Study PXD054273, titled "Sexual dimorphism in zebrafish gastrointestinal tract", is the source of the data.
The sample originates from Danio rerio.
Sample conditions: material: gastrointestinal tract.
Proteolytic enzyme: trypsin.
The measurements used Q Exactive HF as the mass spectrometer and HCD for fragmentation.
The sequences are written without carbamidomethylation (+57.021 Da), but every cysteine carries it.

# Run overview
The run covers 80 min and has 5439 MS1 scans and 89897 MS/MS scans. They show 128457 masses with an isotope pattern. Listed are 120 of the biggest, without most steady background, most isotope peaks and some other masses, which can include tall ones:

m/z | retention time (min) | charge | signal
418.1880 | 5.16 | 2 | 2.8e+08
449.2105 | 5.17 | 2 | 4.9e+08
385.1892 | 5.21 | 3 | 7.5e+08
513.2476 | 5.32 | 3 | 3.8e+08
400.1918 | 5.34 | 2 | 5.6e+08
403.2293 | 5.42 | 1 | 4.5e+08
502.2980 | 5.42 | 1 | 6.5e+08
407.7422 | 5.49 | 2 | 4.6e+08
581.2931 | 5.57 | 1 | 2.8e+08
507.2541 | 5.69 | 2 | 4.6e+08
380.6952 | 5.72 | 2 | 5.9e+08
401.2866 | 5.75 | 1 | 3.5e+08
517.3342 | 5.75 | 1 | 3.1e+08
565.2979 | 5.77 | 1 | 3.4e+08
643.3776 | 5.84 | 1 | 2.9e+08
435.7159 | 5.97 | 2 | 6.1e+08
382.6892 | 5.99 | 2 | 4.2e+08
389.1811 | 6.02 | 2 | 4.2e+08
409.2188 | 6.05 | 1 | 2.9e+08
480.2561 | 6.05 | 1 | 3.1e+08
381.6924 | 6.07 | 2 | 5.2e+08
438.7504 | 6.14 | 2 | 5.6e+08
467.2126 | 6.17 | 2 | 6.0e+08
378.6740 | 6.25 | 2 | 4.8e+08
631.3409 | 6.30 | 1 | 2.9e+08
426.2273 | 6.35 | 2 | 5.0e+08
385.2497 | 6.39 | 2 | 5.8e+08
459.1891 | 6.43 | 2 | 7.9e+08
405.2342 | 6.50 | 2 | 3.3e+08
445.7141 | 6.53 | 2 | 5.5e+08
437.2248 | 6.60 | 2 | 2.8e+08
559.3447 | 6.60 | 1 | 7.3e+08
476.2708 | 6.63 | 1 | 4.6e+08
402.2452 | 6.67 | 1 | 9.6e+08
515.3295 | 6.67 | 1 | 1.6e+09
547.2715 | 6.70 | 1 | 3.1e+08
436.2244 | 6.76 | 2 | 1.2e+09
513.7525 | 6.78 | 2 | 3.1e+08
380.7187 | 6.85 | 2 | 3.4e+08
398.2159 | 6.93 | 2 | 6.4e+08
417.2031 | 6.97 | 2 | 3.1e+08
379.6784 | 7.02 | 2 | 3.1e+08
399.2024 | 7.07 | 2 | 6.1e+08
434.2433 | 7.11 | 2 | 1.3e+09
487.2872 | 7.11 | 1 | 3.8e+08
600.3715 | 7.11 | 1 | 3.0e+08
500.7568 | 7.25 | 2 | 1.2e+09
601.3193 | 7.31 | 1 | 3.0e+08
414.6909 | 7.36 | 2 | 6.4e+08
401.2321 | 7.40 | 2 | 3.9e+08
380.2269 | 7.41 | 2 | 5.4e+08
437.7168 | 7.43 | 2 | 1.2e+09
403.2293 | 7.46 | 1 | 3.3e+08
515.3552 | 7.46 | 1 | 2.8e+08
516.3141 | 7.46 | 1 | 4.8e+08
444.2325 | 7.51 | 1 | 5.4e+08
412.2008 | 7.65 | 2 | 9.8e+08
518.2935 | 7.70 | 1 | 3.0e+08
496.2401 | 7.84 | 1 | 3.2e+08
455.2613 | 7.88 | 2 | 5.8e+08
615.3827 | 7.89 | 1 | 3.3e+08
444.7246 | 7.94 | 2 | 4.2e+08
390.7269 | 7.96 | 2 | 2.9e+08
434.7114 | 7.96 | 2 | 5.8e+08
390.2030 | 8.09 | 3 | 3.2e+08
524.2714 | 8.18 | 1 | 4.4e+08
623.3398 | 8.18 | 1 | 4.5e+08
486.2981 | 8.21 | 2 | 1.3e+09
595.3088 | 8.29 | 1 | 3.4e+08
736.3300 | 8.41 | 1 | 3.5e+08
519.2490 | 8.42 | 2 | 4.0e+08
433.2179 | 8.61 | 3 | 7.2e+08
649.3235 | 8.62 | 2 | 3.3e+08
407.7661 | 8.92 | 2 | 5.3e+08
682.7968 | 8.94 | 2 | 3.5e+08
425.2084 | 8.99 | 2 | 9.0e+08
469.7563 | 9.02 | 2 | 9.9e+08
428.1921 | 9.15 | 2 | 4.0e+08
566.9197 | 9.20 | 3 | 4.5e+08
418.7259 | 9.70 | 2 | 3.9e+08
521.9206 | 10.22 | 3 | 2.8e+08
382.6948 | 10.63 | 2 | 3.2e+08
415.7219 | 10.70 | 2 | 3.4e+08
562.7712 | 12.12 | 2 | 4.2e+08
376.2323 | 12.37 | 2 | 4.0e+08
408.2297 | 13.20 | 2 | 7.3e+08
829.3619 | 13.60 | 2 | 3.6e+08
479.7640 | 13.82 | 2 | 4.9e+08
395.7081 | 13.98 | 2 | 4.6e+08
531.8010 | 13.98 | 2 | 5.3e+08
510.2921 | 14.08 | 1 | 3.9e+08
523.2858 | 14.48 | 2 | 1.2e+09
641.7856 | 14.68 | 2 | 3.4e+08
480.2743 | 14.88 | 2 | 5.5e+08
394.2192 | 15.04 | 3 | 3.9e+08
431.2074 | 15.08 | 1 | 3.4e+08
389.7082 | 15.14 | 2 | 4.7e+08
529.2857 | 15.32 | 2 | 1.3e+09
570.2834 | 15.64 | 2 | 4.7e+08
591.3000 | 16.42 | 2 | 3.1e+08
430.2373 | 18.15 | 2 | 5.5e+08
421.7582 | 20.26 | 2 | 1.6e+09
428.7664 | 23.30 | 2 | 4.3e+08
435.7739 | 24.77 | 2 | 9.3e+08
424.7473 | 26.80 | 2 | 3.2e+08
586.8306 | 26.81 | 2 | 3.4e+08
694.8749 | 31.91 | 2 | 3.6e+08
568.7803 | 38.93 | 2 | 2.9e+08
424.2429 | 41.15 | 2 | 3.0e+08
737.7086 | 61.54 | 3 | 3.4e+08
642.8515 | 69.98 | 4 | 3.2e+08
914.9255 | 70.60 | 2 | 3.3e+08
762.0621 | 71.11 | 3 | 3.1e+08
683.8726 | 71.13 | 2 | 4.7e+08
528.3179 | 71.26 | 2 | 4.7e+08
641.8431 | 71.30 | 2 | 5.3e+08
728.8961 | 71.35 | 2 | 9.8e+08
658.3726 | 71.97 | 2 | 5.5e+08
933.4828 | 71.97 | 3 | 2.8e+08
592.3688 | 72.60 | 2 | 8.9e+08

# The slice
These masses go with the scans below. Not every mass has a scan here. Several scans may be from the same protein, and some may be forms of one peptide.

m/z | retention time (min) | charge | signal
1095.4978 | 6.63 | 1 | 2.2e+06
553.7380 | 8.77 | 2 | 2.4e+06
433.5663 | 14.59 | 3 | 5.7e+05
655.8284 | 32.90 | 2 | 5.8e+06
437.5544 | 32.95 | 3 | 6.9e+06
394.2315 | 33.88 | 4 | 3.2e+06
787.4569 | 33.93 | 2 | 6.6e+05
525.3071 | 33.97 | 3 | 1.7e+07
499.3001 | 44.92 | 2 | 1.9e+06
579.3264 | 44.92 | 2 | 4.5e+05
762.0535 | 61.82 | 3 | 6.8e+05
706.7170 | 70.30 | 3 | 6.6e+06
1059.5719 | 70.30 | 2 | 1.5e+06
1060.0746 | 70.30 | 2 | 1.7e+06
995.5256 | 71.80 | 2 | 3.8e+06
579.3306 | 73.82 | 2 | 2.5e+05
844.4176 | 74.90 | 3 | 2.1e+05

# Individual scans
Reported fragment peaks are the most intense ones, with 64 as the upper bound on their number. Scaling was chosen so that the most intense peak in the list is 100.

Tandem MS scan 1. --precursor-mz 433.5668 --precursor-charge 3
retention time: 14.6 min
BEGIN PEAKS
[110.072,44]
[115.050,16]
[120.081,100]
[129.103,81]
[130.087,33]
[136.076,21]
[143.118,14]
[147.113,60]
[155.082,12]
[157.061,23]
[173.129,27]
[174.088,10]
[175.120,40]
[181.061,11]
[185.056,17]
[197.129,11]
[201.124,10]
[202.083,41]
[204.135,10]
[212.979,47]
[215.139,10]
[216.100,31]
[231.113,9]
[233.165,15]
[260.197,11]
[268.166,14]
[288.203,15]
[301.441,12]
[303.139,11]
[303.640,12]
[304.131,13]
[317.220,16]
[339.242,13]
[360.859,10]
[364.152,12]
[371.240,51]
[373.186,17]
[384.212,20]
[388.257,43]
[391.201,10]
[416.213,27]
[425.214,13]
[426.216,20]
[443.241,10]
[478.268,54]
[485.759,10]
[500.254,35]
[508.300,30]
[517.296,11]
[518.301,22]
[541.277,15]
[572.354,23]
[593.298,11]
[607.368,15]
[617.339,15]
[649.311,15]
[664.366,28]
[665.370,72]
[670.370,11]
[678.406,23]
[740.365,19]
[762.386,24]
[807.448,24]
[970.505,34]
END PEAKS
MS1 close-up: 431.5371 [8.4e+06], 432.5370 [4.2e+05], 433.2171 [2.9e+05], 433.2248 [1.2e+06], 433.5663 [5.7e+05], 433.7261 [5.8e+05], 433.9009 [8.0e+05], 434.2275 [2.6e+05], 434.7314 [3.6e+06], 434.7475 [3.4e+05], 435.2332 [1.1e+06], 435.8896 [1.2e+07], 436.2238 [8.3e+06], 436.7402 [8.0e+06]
Identified fragments:
175.120 y1
371.240 y3
508.300 y4
607.368 y5
678.406 y6
807.448 y7
970.505 y8
485.759 y8++
201.124 b2
541.277 y9-NH3++
173.129 a2
364.152 int YEA
110.072 immonium H
136.076 immonium Y
Candidate: ISQYEAVHPVR
Assignment confidence: near certain, 99%
From: Malonyl-CoA decarboxylase, mitochondrial (mlycd, A3KP65)

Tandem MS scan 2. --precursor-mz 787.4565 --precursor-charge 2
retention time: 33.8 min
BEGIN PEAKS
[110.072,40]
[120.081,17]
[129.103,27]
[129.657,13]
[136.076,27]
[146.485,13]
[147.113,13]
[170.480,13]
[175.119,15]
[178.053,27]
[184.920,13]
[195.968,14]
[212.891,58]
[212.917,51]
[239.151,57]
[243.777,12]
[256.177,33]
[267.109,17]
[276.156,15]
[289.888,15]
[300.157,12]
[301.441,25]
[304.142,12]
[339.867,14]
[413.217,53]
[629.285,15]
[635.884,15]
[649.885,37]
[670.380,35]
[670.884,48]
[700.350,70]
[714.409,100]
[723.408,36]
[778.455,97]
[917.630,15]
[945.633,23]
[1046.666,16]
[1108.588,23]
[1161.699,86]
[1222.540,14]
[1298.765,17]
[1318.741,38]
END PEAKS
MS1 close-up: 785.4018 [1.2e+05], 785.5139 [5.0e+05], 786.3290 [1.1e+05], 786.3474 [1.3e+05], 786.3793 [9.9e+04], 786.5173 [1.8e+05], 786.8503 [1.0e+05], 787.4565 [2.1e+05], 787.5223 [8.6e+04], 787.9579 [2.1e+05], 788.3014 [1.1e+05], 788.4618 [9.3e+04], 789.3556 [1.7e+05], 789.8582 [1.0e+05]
Identified fragments:
147.113 y1
276.156 y2
413.217 y3
629.285 y5
1108.588 y10
1318.741 y12
256.177 b2
945.633 b9
1046.666 b10
1161.699 b11
1298.765 b12
649.885 b12++
714.409 b13++
129.103 y1-H2O
239.151 b2-NH3
917.630 a9
778.455 parent-H2O++
267.109 int HE
110.072 immonium H
Candidate: VRPIPGLVLTDHEK
Assignment confidence: near certain, 99%
From: Nicastrin (ncstn, Q5XLR3)

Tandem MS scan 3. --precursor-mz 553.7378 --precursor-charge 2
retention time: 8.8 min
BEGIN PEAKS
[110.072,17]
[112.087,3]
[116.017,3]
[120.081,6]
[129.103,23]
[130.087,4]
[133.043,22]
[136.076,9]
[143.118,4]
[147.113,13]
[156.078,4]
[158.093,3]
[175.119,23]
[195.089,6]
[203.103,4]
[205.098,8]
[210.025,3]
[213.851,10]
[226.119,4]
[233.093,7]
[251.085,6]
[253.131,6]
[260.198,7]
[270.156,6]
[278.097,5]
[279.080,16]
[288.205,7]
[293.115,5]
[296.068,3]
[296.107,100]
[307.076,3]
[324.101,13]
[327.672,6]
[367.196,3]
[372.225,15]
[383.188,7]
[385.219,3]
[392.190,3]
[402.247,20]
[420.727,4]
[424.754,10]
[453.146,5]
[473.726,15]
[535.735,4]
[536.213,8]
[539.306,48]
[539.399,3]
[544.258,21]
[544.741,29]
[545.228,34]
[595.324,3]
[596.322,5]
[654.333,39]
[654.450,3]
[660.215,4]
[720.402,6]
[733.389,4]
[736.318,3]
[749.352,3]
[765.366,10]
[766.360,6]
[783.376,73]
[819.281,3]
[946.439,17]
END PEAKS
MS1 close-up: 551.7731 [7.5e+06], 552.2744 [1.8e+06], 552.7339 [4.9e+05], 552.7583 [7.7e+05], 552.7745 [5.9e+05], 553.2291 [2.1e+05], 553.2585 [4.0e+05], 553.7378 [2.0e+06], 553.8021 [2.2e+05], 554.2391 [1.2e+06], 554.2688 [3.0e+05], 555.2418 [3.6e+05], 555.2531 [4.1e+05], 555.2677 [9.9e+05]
Identified fragments:
175.119 y1
288.205 y2
402.247 y3
539.306 y4
270.156 y4++
654.333 y5
327.672 y5++
783.376 y6
392.190 y6++
946.439 y7
473.726 y7++
324.101 b2
453.146 b3
819.281 b6
158.093 y1-NH3
385.219 y3-NH3
765.366 y6-H2O
383.188 y6-H2O++
133.043 a1
296.107 a2
545.228 parent-NH3++
293.115 int YE
110.072 immonium H
112.087 immonium R-NH3
136.076 immonium Y
Candidate: CYEDHNLR
Assignment confidence: near certain, 99%
From: Nicastrin (ncstn, Q5XLR3)

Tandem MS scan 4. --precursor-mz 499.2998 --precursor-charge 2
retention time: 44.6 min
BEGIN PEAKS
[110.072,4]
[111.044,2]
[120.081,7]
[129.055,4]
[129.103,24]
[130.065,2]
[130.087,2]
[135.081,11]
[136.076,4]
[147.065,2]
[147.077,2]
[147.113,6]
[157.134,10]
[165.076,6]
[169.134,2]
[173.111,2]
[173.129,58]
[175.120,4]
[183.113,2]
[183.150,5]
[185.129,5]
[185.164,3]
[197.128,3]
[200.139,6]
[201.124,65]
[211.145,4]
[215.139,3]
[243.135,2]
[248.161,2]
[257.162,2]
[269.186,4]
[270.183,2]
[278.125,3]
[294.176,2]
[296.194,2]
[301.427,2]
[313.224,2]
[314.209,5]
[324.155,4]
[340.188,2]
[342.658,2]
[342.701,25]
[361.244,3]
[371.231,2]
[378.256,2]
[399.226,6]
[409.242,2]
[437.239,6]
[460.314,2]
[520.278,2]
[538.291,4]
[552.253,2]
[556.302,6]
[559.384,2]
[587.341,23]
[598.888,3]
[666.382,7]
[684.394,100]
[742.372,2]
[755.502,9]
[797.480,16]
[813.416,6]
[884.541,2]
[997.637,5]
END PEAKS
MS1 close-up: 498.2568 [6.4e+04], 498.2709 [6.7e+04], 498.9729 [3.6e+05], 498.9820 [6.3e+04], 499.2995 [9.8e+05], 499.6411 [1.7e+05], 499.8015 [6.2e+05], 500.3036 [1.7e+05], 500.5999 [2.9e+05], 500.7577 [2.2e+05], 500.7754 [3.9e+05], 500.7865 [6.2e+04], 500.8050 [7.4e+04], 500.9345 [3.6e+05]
Identified fragments:
147.113 y1
248.161 y2
361.244 y3
587.341 y5
294.176 y5++
684.394 y6
342.701 y6++
797.480 y7
201.124 b2
314.209 b3
129.103 y1-H2O
130.087 y1-NH3
666.382 y6-H2O
183.113 b2-H2O
296.194 b3-H2O
173.129 a2
183.150 int LP-CO
197.128 int IT-H2O
211.145 int LP
215.139 int IT
243.135 int EI
324.155 int PPE
340.188 int PEI
437.239 int LPPE
538.291 int PPEIT
Candidate: SLLPPEITK
Assignment confidence: very likely, 90%
From: Nicastrin (ncstn, Q5XLR3)

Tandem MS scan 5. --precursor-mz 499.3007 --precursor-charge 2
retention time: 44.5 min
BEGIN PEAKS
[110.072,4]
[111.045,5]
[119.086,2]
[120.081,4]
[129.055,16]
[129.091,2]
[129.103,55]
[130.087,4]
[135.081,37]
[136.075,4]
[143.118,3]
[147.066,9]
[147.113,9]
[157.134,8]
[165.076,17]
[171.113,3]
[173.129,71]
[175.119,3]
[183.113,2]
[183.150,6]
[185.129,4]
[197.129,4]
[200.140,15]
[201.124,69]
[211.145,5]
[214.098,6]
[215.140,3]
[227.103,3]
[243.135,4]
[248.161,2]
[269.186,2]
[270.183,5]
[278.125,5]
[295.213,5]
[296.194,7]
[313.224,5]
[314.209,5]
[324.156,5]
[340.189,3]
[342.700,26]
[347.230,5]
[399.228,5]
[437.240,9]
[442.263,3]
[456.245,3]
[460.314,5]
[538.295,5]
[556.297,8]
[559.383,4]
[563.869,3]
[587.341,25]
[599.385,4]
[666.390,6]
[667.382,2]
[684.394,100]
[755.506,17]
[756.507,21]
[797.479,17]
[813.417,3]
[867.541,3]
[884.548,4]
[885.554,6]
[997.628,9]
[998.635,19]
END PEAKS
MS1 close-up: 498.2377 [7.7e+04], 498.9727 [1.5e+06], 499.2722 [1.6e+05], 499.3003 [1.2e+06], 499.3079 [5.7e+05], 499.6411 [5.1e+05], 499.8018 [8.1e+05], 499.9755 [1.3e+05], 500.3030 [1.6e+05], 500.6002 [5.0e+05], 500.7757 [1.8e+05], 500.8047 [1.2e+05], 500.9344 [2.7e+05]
The same precursor as scan 4 and at about the same time. Shared peaks include scan 4's b2, b3, y1, y2, y5, y6, y6++ and y7.
Identified fragments:
147.113 y1
248.161 y2
587.341 y5
684.394 y6
342.700 y6++
797.479 y7
201.124 b2
314.209 b3
129.103 y1-H2O
130.087 y1-NH3
666.390 y6-H2O
183.113 b2-H2O
173.129 a2
183.150 int LP-CO
197.129 int IT-H2O
211.145 int LP
215.140 int IT
227.103 int PE
243.135 int EI
324.156 int PPE
340.189 int PEI
437.240 int LPPE
Candidate: SLLPPEITK
Assignment confidence: very likely, 85%
Also possible: other - long shot, 15%
From: Nicastrin (ncstn, Q5XLR3)

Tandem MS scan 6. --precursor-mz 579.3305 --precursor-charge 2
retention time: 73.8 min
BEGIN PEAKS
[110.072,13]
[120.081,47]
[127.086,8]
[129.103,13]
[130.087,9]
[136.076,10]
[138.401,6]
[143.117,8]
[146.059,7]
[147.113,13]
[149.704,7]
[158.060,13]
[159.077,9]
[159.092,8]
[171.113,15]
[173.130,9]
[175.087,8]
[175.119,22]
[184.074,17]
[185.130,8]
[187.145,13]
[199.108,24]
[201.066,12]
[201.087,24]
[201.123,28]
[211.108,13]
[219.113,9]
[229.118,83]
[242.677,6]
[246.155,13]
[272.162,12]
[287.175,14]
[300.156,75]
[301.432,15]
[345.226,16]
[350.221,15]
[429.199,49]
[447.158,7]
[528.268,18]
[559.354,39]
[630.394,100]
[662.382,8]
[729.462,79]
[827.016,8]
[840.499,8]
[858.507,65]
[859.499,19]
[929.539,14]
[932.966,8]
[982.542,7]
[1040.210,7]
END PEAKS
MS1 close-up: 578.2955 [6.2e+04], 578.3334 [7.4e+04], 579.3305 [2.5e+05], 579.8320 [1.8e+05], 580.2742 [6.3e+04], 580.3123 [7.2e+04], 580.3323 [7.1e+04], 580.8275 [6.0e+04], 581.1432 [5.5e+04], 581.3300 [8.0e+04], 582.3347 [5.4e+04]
Identified fragments:
175.119 y1
246.155 y2
345.226 y3
559.354 y5
630.394 y6
729.462 y7
858.507 y8
929.539 y9
229.118 b2
300.156 b3
429.199 b4
528.268 b5
840.499 y8-H2O
211.108 b2-H2O
201.123 a2
272.162 a3
143.117 int VA-CO
171.113 int VA
185.130 int LA
201.087 int AE
Candidate: [+27.9949]-SLAEVATLVAR
Assignment confidence: very likely, 85%
Also possible: other - long shot, 15%
From: Nicastrin (ncstn, Q5XLR3)

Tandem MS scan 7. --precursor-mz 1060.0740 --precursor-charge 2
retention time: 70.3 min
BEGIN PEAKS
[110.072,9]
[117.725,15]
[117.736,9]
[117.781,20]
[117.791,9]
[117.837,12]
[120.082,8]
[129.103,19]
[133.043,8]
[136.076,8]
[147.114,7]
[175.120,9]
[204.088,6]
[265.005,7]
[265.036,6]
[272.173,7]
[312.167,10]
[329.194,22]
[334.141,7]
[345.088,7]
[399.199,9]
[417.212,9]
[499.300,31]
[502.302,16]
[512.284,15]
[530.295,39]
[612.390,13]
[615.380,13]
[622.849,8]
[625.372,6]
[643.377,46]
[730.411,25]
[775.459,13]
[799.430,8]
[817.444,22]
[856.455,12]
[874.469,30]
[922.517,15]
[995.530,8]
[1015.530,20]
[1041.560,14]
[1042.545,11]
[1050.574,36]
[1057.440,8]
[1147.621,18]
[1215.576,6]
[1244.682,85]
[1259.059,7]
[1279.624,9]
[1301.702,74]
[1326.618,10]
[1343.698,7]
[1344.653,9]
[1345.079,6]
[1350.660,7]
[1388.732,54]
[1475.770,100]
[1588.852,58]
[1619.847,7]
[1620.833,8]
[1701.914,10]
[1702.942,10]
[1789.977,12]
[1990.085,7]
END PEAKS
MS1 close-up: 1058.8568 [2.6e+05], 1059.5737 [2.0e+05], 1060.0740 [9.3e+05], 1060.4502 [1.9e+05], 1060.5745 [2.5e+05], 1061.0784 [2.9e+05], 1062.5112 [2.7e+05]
Identified fragments:
175.120 y1
272.173 y2
329.194 y3
499.300 y5
612.390 y6
922.517 y8
1050.574 y9
1147.621 y10
1244.682 y11
622.849 y11++
1301.702 y12
1388.732 y13
1475.770 y14
1588.852 y15
995.530 y20++
417.212 b5
530.295 b6
643.377 b7
730.411 b8
817.444 b9
874.469 b10
1343.698 b14
1619.847 b16
312.167 b4-H2O
399.199 b5-H2O
512.284 b6-H2O
625.372 b7-H2O
799.430 b9-H2O
856.455 b10-H2O
502.302 a6
615.380 a7
120.082 immonium F
136.076 immonium Y
Candidate: KGGSSILSSGPPQFYIGLGPR with an M+1 precursor
Assignment confidence: near certain, 99%
From: Nicastrin (ncstn, Q5XLR3)

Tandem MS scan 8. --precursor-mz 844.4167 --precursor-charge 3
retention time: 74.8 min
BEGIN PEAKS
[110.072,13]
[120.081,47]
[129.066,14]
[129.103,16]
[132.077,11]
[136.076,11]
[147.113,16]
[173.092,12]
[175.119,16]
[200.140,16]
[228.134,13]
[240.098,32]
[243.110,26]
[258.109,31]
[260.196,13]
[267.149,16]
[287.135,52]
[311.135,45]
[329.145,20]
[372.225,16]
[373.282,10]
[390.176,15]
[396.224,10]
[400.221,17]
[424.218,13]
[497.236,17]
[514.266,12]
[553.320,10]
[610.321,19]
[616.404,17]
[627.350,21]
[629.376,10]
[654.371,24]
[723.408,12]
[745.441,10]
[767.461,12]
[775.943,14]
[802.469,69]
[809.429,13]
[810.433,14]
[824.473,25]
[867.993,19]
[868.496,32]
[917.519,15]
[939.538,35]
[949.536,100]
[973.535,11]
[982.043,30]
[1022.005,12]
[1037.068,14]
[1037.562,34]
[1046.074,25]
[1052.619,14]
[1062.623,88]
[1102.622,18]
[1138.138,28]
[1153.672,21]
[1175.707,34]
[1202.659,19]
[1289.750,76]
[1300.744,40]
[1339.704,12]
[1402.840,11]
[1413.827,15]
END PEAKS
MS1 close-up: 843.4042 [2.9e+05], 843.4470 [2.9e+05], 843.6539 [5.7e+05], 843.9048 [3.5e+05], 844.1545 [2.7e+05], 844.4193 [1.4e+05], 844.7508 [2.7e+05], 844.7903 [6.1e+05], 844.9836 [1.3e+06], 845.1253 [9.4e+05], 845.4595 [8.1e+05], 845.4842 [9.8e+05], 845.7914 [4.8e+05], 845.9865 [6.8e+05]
Identified fragments:
175.119 y1
629.376 y6
1202.659 y11
1339.704 y12
1022.005 y18++
243.110 b2
390.176 b3
110.072 immonium H
120.081 immonium F
Candidate: NQFVM[+15.9949]DLDNVHSMLEIGQVGLR
Assignment confidence: very likely, 90%
From: Nicastrin (ncstn, Q5XLR3)
Likely co-fragmented peptide: TANINLLFGEGSVILK (2+), giving y1 147.113, b2 173.092, y2 260.196, b3 287.135, y3 373.282, b4 400.221, b5 514.266, y6 616.404, b6 627.350, y8 802.469, y9 949.536, y10 1062.623, y11 1175.707, y12 1289.750, y13 1402.840

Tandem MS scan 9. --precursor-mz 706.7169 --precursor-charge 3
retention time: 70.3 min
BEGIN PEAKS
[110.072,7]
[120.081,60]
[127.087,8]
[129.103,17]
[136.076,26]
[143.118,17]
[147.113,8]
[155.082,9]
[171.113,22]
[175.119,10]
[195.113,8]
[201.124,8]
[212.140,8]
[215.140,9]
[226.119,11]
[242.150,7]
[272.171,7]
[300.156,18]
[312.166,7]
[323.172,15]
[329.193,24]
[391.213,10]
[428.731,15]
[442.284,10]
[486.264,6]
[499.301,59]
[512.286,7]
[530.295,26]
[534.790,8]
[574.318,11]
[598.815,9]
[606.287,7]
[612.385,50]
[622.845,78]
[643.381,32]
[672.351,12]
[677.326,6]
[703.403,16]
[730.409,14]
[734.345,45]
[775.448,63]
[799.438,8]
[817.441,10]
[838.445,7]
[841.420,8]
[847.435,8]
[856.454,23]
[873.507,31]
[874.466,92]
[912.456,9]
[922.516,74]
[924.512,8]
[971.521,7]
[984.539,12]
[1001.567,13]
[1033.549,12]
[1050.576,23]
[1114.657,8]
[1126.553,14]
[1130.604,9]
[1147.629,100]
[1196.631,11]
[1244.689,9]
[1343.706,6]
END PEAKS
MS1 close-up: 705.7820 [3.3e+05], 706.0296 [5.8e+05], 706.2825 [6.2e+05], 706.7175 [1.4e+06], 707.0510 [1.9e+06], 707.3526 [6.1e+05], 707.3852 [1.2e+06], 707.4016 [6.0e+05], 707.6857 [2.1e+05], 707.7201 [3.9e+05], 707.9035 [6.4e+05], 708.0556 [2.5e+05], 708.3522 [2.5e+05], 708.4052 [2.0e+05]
Identified fragments:
175.119 y1
272.171 y2
329.193 y3
499.301 y5
612.385 y6
775.448 y7
922.516 y8
1050.576 y9
1147.629 y10
574.318 y10++
1244.689 y11
622.845 y11++
530.295 b6
643.381 b7
730.409 b8
817.441 b9
874.466 b10
971.521 b11
486.264 b11++
534.790 b12++
1196.631 b13
598.815 b13++
1343.706 b14
672.351 b14++
1033.549 y9-NH3
1130.604 y10-NH3
226.119 b3-NH3
312.166 b4-H2O
512.286 b6-H2O
799.438 b9-H2O
856.454 b10-H2O
428.731 b10-H2O++
127.087 int GP-CO
143.118 int IG-CO
155.082 int GP
171.113 int IG
195.113 int PP
201.124 int SI
323.172 int PPQ
120.081 immonium F
136.076 immonium Y
Candidate: KGGSSILSSGPPQFYIGLGPR
Assignment confidence: near certain, 99%
From: Nicastrin (ncstn, Q5XLR3)

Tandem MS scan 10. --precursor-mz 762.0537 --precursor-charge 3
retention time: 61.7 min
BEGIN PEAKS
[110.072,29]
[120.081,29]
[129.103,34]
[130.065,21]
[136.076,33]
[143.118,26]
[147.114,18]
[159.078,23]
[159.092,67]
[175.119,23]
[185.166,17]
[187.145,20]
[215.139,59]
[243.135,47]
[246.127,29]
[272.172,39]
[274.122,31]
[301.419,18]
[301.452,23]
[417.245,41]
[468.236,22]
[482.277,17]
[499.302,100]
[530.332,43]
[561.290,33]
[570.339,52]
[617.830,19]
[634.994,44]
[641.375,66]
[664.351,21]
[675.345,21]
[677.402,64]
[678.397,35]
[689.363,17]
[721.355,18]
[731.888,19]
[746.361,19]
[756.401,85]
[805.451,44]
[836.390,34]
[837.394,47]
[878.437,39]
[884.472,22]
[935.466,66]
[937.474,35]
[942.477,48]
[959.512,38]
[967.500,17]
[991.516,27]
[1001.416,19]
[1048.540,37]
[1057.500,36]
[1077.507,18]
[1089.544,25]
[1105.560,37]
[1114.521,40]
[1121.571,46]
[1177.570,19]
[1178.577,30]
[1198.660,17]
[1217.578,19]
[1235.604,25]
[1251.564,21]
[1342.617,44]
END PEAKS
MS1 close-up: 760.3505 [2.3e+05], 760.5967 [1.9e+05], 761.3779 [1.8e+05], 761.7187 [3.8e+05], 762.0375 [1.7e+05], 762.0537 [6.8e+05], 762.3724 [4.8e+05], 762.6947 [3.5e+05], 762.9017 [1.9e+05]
Identified fragments:
147.114 y1
1178.577 y10
1235.604 y11
805.451 b7
617.830 b11++
675.345 b12++
731.888 b13++
129.103 y1-H2O
215.139 y4-NH3++
1217.578 y11-H2O
136.076 immonium Y
Candidate: SYLTNLLKDGEDLMDESVLK with an M+1 precursor
Assignment confidence: likely, 65%
Also possible: other - long shot, 35%
From: Cullin-1 (cul1b, Q802D4), if the peptide is right

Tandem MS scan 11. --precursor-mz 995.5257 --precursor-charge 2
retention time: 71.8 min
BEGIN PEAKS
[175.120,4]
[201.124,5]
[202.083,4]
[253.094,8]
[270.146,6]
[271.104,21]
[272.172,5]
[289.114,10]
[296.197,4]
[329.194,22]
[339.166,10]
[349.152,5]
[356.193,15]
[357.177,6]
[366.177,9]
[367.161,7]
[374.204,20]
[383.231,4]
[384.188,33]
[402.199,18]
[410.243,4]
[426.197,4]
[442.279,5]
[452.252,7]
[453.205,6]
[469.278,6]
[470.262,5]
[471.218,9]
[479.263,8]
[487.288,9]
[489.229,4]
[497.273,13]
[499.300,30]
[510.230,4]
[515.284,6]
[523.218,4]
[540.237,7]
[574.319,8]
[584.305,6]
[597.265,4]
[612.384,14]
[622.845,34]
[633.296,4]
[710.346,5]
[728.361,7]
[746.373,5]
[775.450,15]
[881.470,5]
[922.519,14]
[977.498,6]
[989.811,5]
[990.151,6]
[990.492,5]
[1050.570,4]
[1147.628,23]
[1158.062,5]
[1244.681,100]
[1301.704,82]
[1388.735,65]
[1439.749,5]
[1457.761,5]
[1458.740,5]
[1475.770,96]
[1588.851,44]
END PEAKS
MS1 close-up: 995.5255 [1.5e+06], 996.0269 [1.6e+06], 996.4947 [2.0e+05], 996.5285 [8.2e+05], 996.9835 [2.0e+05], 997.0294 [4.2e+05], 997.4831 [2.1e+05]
Against scan 9, this peptide measures about 128.09 Da lighter. The peaks in common include scan 9's y6, y7, y8, y9, y10, y10++, y11 and y11++. Shifted by that mass: that scan's b6 to 402.199 (b5 here), b7 to 515.284 (b6 here), b10 to 746.373 (b9 here).
Identified fragments:
175.120 y1
272.172 y2
329.194 y3
442.279 y4
499.300 y5
612.384 y6
775.450 y7
922.519 y8
1050.570 y9
1147.628 y10
574.319 y10++
1244.681 y11
622.845 y11++
1301.704 y12
1388.735 y13
1475.770 y14
1588.851 y15
202.083 b3
289.114 b4
402.199 b5
515.284 b6
746.373 b9
1457.761 y14-H2O
1458.740 y14-NH3
271.104 b4-H2O
384.188 b5-H2O
497.273 b6-H2O
584.305 b7-H2O
728.361 b9-H2O
374.204 a5
487.288 a6
201.124 int SI
339.166 int SGPP
Candidate: GGSSILSSGPPQFYIGLGPR
Assignment confidence: near certain, 99%
From: Nicastrin (ncstn, Q5XLR3)

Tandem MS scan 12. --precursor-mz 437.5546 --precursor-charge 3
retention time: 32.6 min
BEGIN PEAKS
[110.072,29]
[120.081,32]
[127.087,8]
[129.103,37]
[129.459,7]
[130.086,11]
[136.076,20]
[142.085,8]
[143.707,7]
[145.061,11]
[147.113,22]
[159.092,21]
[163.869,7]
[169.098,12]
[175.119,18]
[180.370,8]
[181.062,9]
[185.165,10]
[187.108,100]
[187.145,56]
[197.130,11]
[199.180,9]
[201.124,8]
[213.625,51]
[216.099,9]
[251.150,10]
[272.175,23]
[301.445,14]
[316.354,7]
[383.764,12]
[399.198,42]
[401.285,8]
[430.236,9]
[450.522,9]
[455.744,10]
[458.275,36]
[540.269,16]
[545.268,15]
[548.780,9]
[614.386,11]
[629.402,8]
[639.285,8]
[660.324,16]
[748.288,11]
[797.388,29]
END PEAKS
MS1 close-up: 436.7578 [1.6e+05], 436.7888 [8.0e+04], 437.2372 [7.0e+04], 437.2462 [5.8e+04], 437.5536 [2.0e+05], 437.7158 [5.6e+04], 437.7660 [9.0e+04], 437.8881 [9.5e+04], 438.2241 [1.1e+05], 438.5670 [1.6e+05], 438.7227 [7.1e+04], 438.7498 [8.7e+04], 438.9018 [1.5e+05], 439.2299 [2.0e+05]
Identified fragments:
175.119 y1
458.275 y4
660.324 y6
797.388 y7
399.198 y7++
455.744 y8++
548.780 y9++
540.269 y9-NH3++
187.108 a2
110.072 immonium H
159.092 immonium W
Candidate: DVWIHSDPVSR
Assignment confidence: near certain, 99%
From: Nicastrin (ncstn, Q5XLR3)

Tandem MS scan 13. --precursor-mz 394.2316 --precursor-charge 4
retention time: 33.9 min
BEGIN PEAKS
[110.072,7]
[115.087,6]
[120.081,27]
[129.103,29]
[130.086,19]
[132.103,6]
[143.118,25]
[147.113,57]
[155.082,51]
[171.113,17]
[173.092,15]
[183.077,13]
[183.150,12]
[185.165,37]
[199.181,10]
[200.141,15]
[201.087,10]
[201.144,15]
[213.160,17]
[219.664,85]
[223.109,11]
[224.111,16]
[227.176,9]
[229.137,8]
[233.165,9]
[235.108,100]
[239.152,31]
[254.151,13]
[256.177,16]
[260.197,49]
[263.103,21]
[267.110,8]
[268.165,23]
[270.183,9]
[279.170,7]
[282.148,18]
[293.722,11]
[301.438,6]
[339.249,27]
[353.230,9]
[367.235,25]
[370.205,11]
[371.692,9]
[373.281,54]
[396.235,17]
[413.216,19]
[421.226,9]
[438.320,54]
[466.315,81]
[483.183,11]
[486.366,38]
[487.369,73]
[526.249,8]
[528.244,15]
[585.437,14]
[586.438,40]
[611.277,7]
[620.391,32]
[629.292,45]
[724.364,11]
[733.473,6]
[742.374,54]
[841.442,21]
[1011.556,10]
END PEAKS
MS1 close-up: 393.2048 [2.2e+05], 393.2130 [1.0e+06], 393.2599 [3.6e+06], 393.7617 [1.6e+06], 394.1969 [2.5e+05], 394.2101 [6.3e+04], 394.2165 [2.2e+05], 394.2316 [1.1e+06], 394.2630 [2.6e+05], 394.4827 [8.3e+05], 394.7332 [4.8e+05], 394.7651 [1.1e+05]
The same neutral mass as scan 2, in a different charge state and at about the same time. Shared peaks include scan 2's b2, y1, y3 and y5.
Identified fragments:
147.113 y1
413.216 y3
528.244 y4
629.292 y5
742.374 y6
371.692 y6++
841.442 y7
421.226 y7++
1011.556 y9
370.205 y10+++
256.177 b2
353.230 b3
466.315 b4
620.391 b6
733.473 b7
129.103 y1-H2O
130.086 y1-NH3
611.277 y5-H2O
724.364 y6-H2O
239.152 b2-NH3
438.320 a4
268.165 int IPG
270.183 int GLV
367.235 int PGLV
483.183 int TDHE
110.072 immonium H
Candidate: VRPIPGLVLTDHEK
Assignment confidence: near certain, 99%
From: Nicastrin (ncstn, Q5XLR3)

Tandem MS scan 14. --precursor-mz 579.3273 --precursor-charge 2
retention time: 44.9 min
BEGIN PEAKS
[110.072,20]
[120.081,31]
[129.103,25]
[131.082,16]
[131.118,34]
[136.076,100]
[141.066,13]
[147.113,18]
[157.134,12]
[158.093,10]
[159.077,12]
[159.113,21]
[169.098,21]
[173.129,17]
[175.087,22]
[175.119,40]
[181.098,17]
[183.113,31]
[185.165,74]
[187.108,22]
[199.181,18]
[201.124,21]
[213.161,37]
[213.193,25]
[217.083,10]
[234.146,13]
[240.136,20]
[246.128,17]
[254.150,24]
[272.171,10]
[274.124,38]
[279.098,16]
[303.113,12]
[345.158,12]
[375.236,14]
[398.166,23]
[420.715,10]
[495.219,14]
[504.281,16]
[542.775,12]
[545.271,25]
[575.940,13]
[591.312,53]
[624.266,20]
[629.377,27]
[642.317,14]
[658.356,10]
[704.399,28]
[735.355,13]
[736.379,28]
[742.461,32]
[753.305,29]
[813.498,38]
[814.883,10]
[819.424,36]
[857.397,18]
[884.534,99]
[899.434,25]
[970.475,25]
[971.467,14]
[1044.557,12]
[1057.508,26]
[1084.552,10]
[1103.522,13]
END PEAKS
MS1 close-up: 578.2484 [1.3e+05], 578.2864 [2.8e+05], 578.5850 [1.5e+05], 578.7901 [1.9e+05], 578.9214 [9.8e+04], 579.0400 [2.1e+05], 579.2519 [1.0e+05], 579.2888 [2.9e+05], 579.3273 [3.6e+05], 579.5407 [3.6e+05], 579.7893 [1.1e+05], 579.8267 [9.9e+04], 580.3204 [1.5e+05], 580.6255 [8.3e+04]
Identified fragments:
175.119 y1
629.377 y5
742.461 y6
813.498 y7
884.534 y8
1044.557 y9
274.124 b2
345.158 b3
158.093 y1-NH3
246.128 a2
303.113 int CAA
Candidate: LCAALNLVQR
Assignment confidence: near certain, 99%
From: ATP-dependent 6-phosphofructokinase (pfkpb, X1WDM7)

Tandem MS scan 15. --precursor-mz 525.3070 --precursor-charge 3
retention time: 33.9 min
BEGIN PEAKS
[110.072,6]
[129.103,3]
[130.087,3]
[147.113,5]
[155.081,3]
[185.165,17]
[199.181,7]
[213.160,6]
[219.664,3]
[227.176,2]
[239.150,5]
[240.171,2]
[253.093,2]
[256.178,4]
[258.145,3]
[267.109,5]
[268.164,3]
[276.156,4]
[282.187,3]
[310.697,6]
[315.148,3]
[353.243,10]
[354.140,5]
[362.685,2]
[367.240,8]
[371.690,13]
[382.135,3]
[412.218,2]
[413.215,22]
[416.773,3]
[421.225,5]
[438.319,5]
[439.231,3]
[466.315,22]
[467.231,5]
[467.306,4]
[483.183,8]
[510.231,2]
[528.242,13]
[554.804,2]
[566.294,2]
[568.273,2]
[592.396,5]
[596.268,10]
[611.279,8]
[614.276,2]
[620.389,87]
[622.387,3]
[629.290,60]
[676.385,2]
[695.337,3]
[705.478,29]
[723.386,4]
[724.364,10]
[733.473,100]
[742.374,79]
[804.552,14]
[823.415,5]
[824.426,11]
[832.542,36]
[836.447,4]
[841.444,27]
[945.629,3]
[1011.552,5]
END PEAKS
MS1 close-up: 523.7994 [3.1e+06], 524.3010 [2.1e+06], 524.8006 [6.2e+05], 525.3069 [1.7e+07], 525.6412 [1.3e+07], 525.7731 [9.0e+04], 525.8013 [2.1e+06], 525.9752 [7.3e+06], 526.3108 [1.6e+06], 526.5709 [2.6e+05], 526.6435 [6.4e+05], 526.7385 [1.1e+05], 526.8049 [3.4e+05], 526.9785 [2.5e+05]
The same neutral mass as scan 2, in a different charge state and at about the same time. Shared peaks include that scan's b2, b9, y1, y2, y3 and y5.
Identified fragments:
147.113 y1
276.156 y2
413.215 y3
528.242 y4
629.290 y5
315.148 y5++
742.374 y6
371.690 y6++
841.444 y7
421.225 y7++
1011.552 y9
554.804 y10++
256.178 b2
466.315 b4
282.187 b5++
620.389 b6
310.697 b6++
733.473 b7
367.240 b7++
832.542 b8
416.773 b8++
945.629 b9
129.103 y1-H2O
130.087 y1-NH3
258.145 y2-H2O
510.231 y4-H2O
611.279 y5-H2O
724.364 y6-H2O
362.685 y6-H2O++
412.218 y7-H2O++
239.150 b2-NH3
438.319 a4
592.396 a6
705.478 a7
804.552 a8
155.081 int PG
185.165 int LV-CO
213.160 int LV
253.093 int DH
267.109 int HE
268.164 int IPG
354.140 int TDH
382.135 int DHE
483.183 int TDHE
110.072 immonium H
Candidate: VRPIPGLVLTDHEK
Assignment confidence: near certain, 99%
From: Nicastrin (ncstn, Q5XLR3)

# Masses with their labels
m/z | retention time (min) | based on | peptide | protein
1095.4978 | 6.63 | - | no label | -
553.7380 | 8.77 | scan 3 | CYEDHNLR | ncstn
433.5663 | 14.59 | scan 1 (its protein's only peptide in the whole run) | ISQYEAVHPVR | mlycd (rests on one peptide)
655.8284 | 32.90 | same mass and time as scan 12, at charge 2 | DVWIHSDPVSR | ncstn
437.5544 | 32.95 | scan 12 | DVWIHSDPVSR | ncstn
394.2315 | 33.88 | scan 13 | VRPIPGLVLTDHEK | ncstn
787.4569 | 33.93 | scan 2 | VRPIPGLVLTDHEK | ncstn
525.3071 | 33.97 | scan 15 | VRPIPGLVLTDHEK | ncstn
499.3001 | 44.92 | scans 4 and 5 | SLLPPEITK | ncstn
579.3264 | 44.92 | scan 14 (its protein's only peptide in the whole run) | LCAALNLVQR | pfkpb (rests on one peptide)
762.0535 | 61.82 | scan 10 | SYLTNLLKDGEDLMDESVLK with an M+1 precursor (uncertain) | cul1b, if the peptide is right
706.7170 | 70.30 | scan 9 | KGGSSILSSGPPQFYIGLGPR | ncstn
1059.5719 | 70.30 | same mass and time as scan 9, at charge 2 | KGGSSILSSGPPQFYIGLGPR | ncstn
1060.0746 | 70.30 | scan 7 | KGGSSILSSGPPQFYIGLGPR with an M+1 precursor | ncstn
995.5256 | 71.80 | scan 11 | GGSSILSSGPPQFYIGLGPR | ncstn
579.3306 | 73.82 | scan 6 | [+27.9949]-SLAEVATLVAR | ncstn
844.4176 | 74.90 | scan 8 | NQFVM[+15.9949]DLDNVHSMLEIGQVGLR | ncstn

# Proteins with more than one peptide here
- Scans 2, 3, 4, 5, 6, 7, 8, 9, 11, 12, 13 and 15: 8 peptides of Nicastrin (ncstn, Q5XLR3). These scans cover residues 183-190, 339-360, 364-374, 421-434, 474-484 and 525-554 of its 707 residues.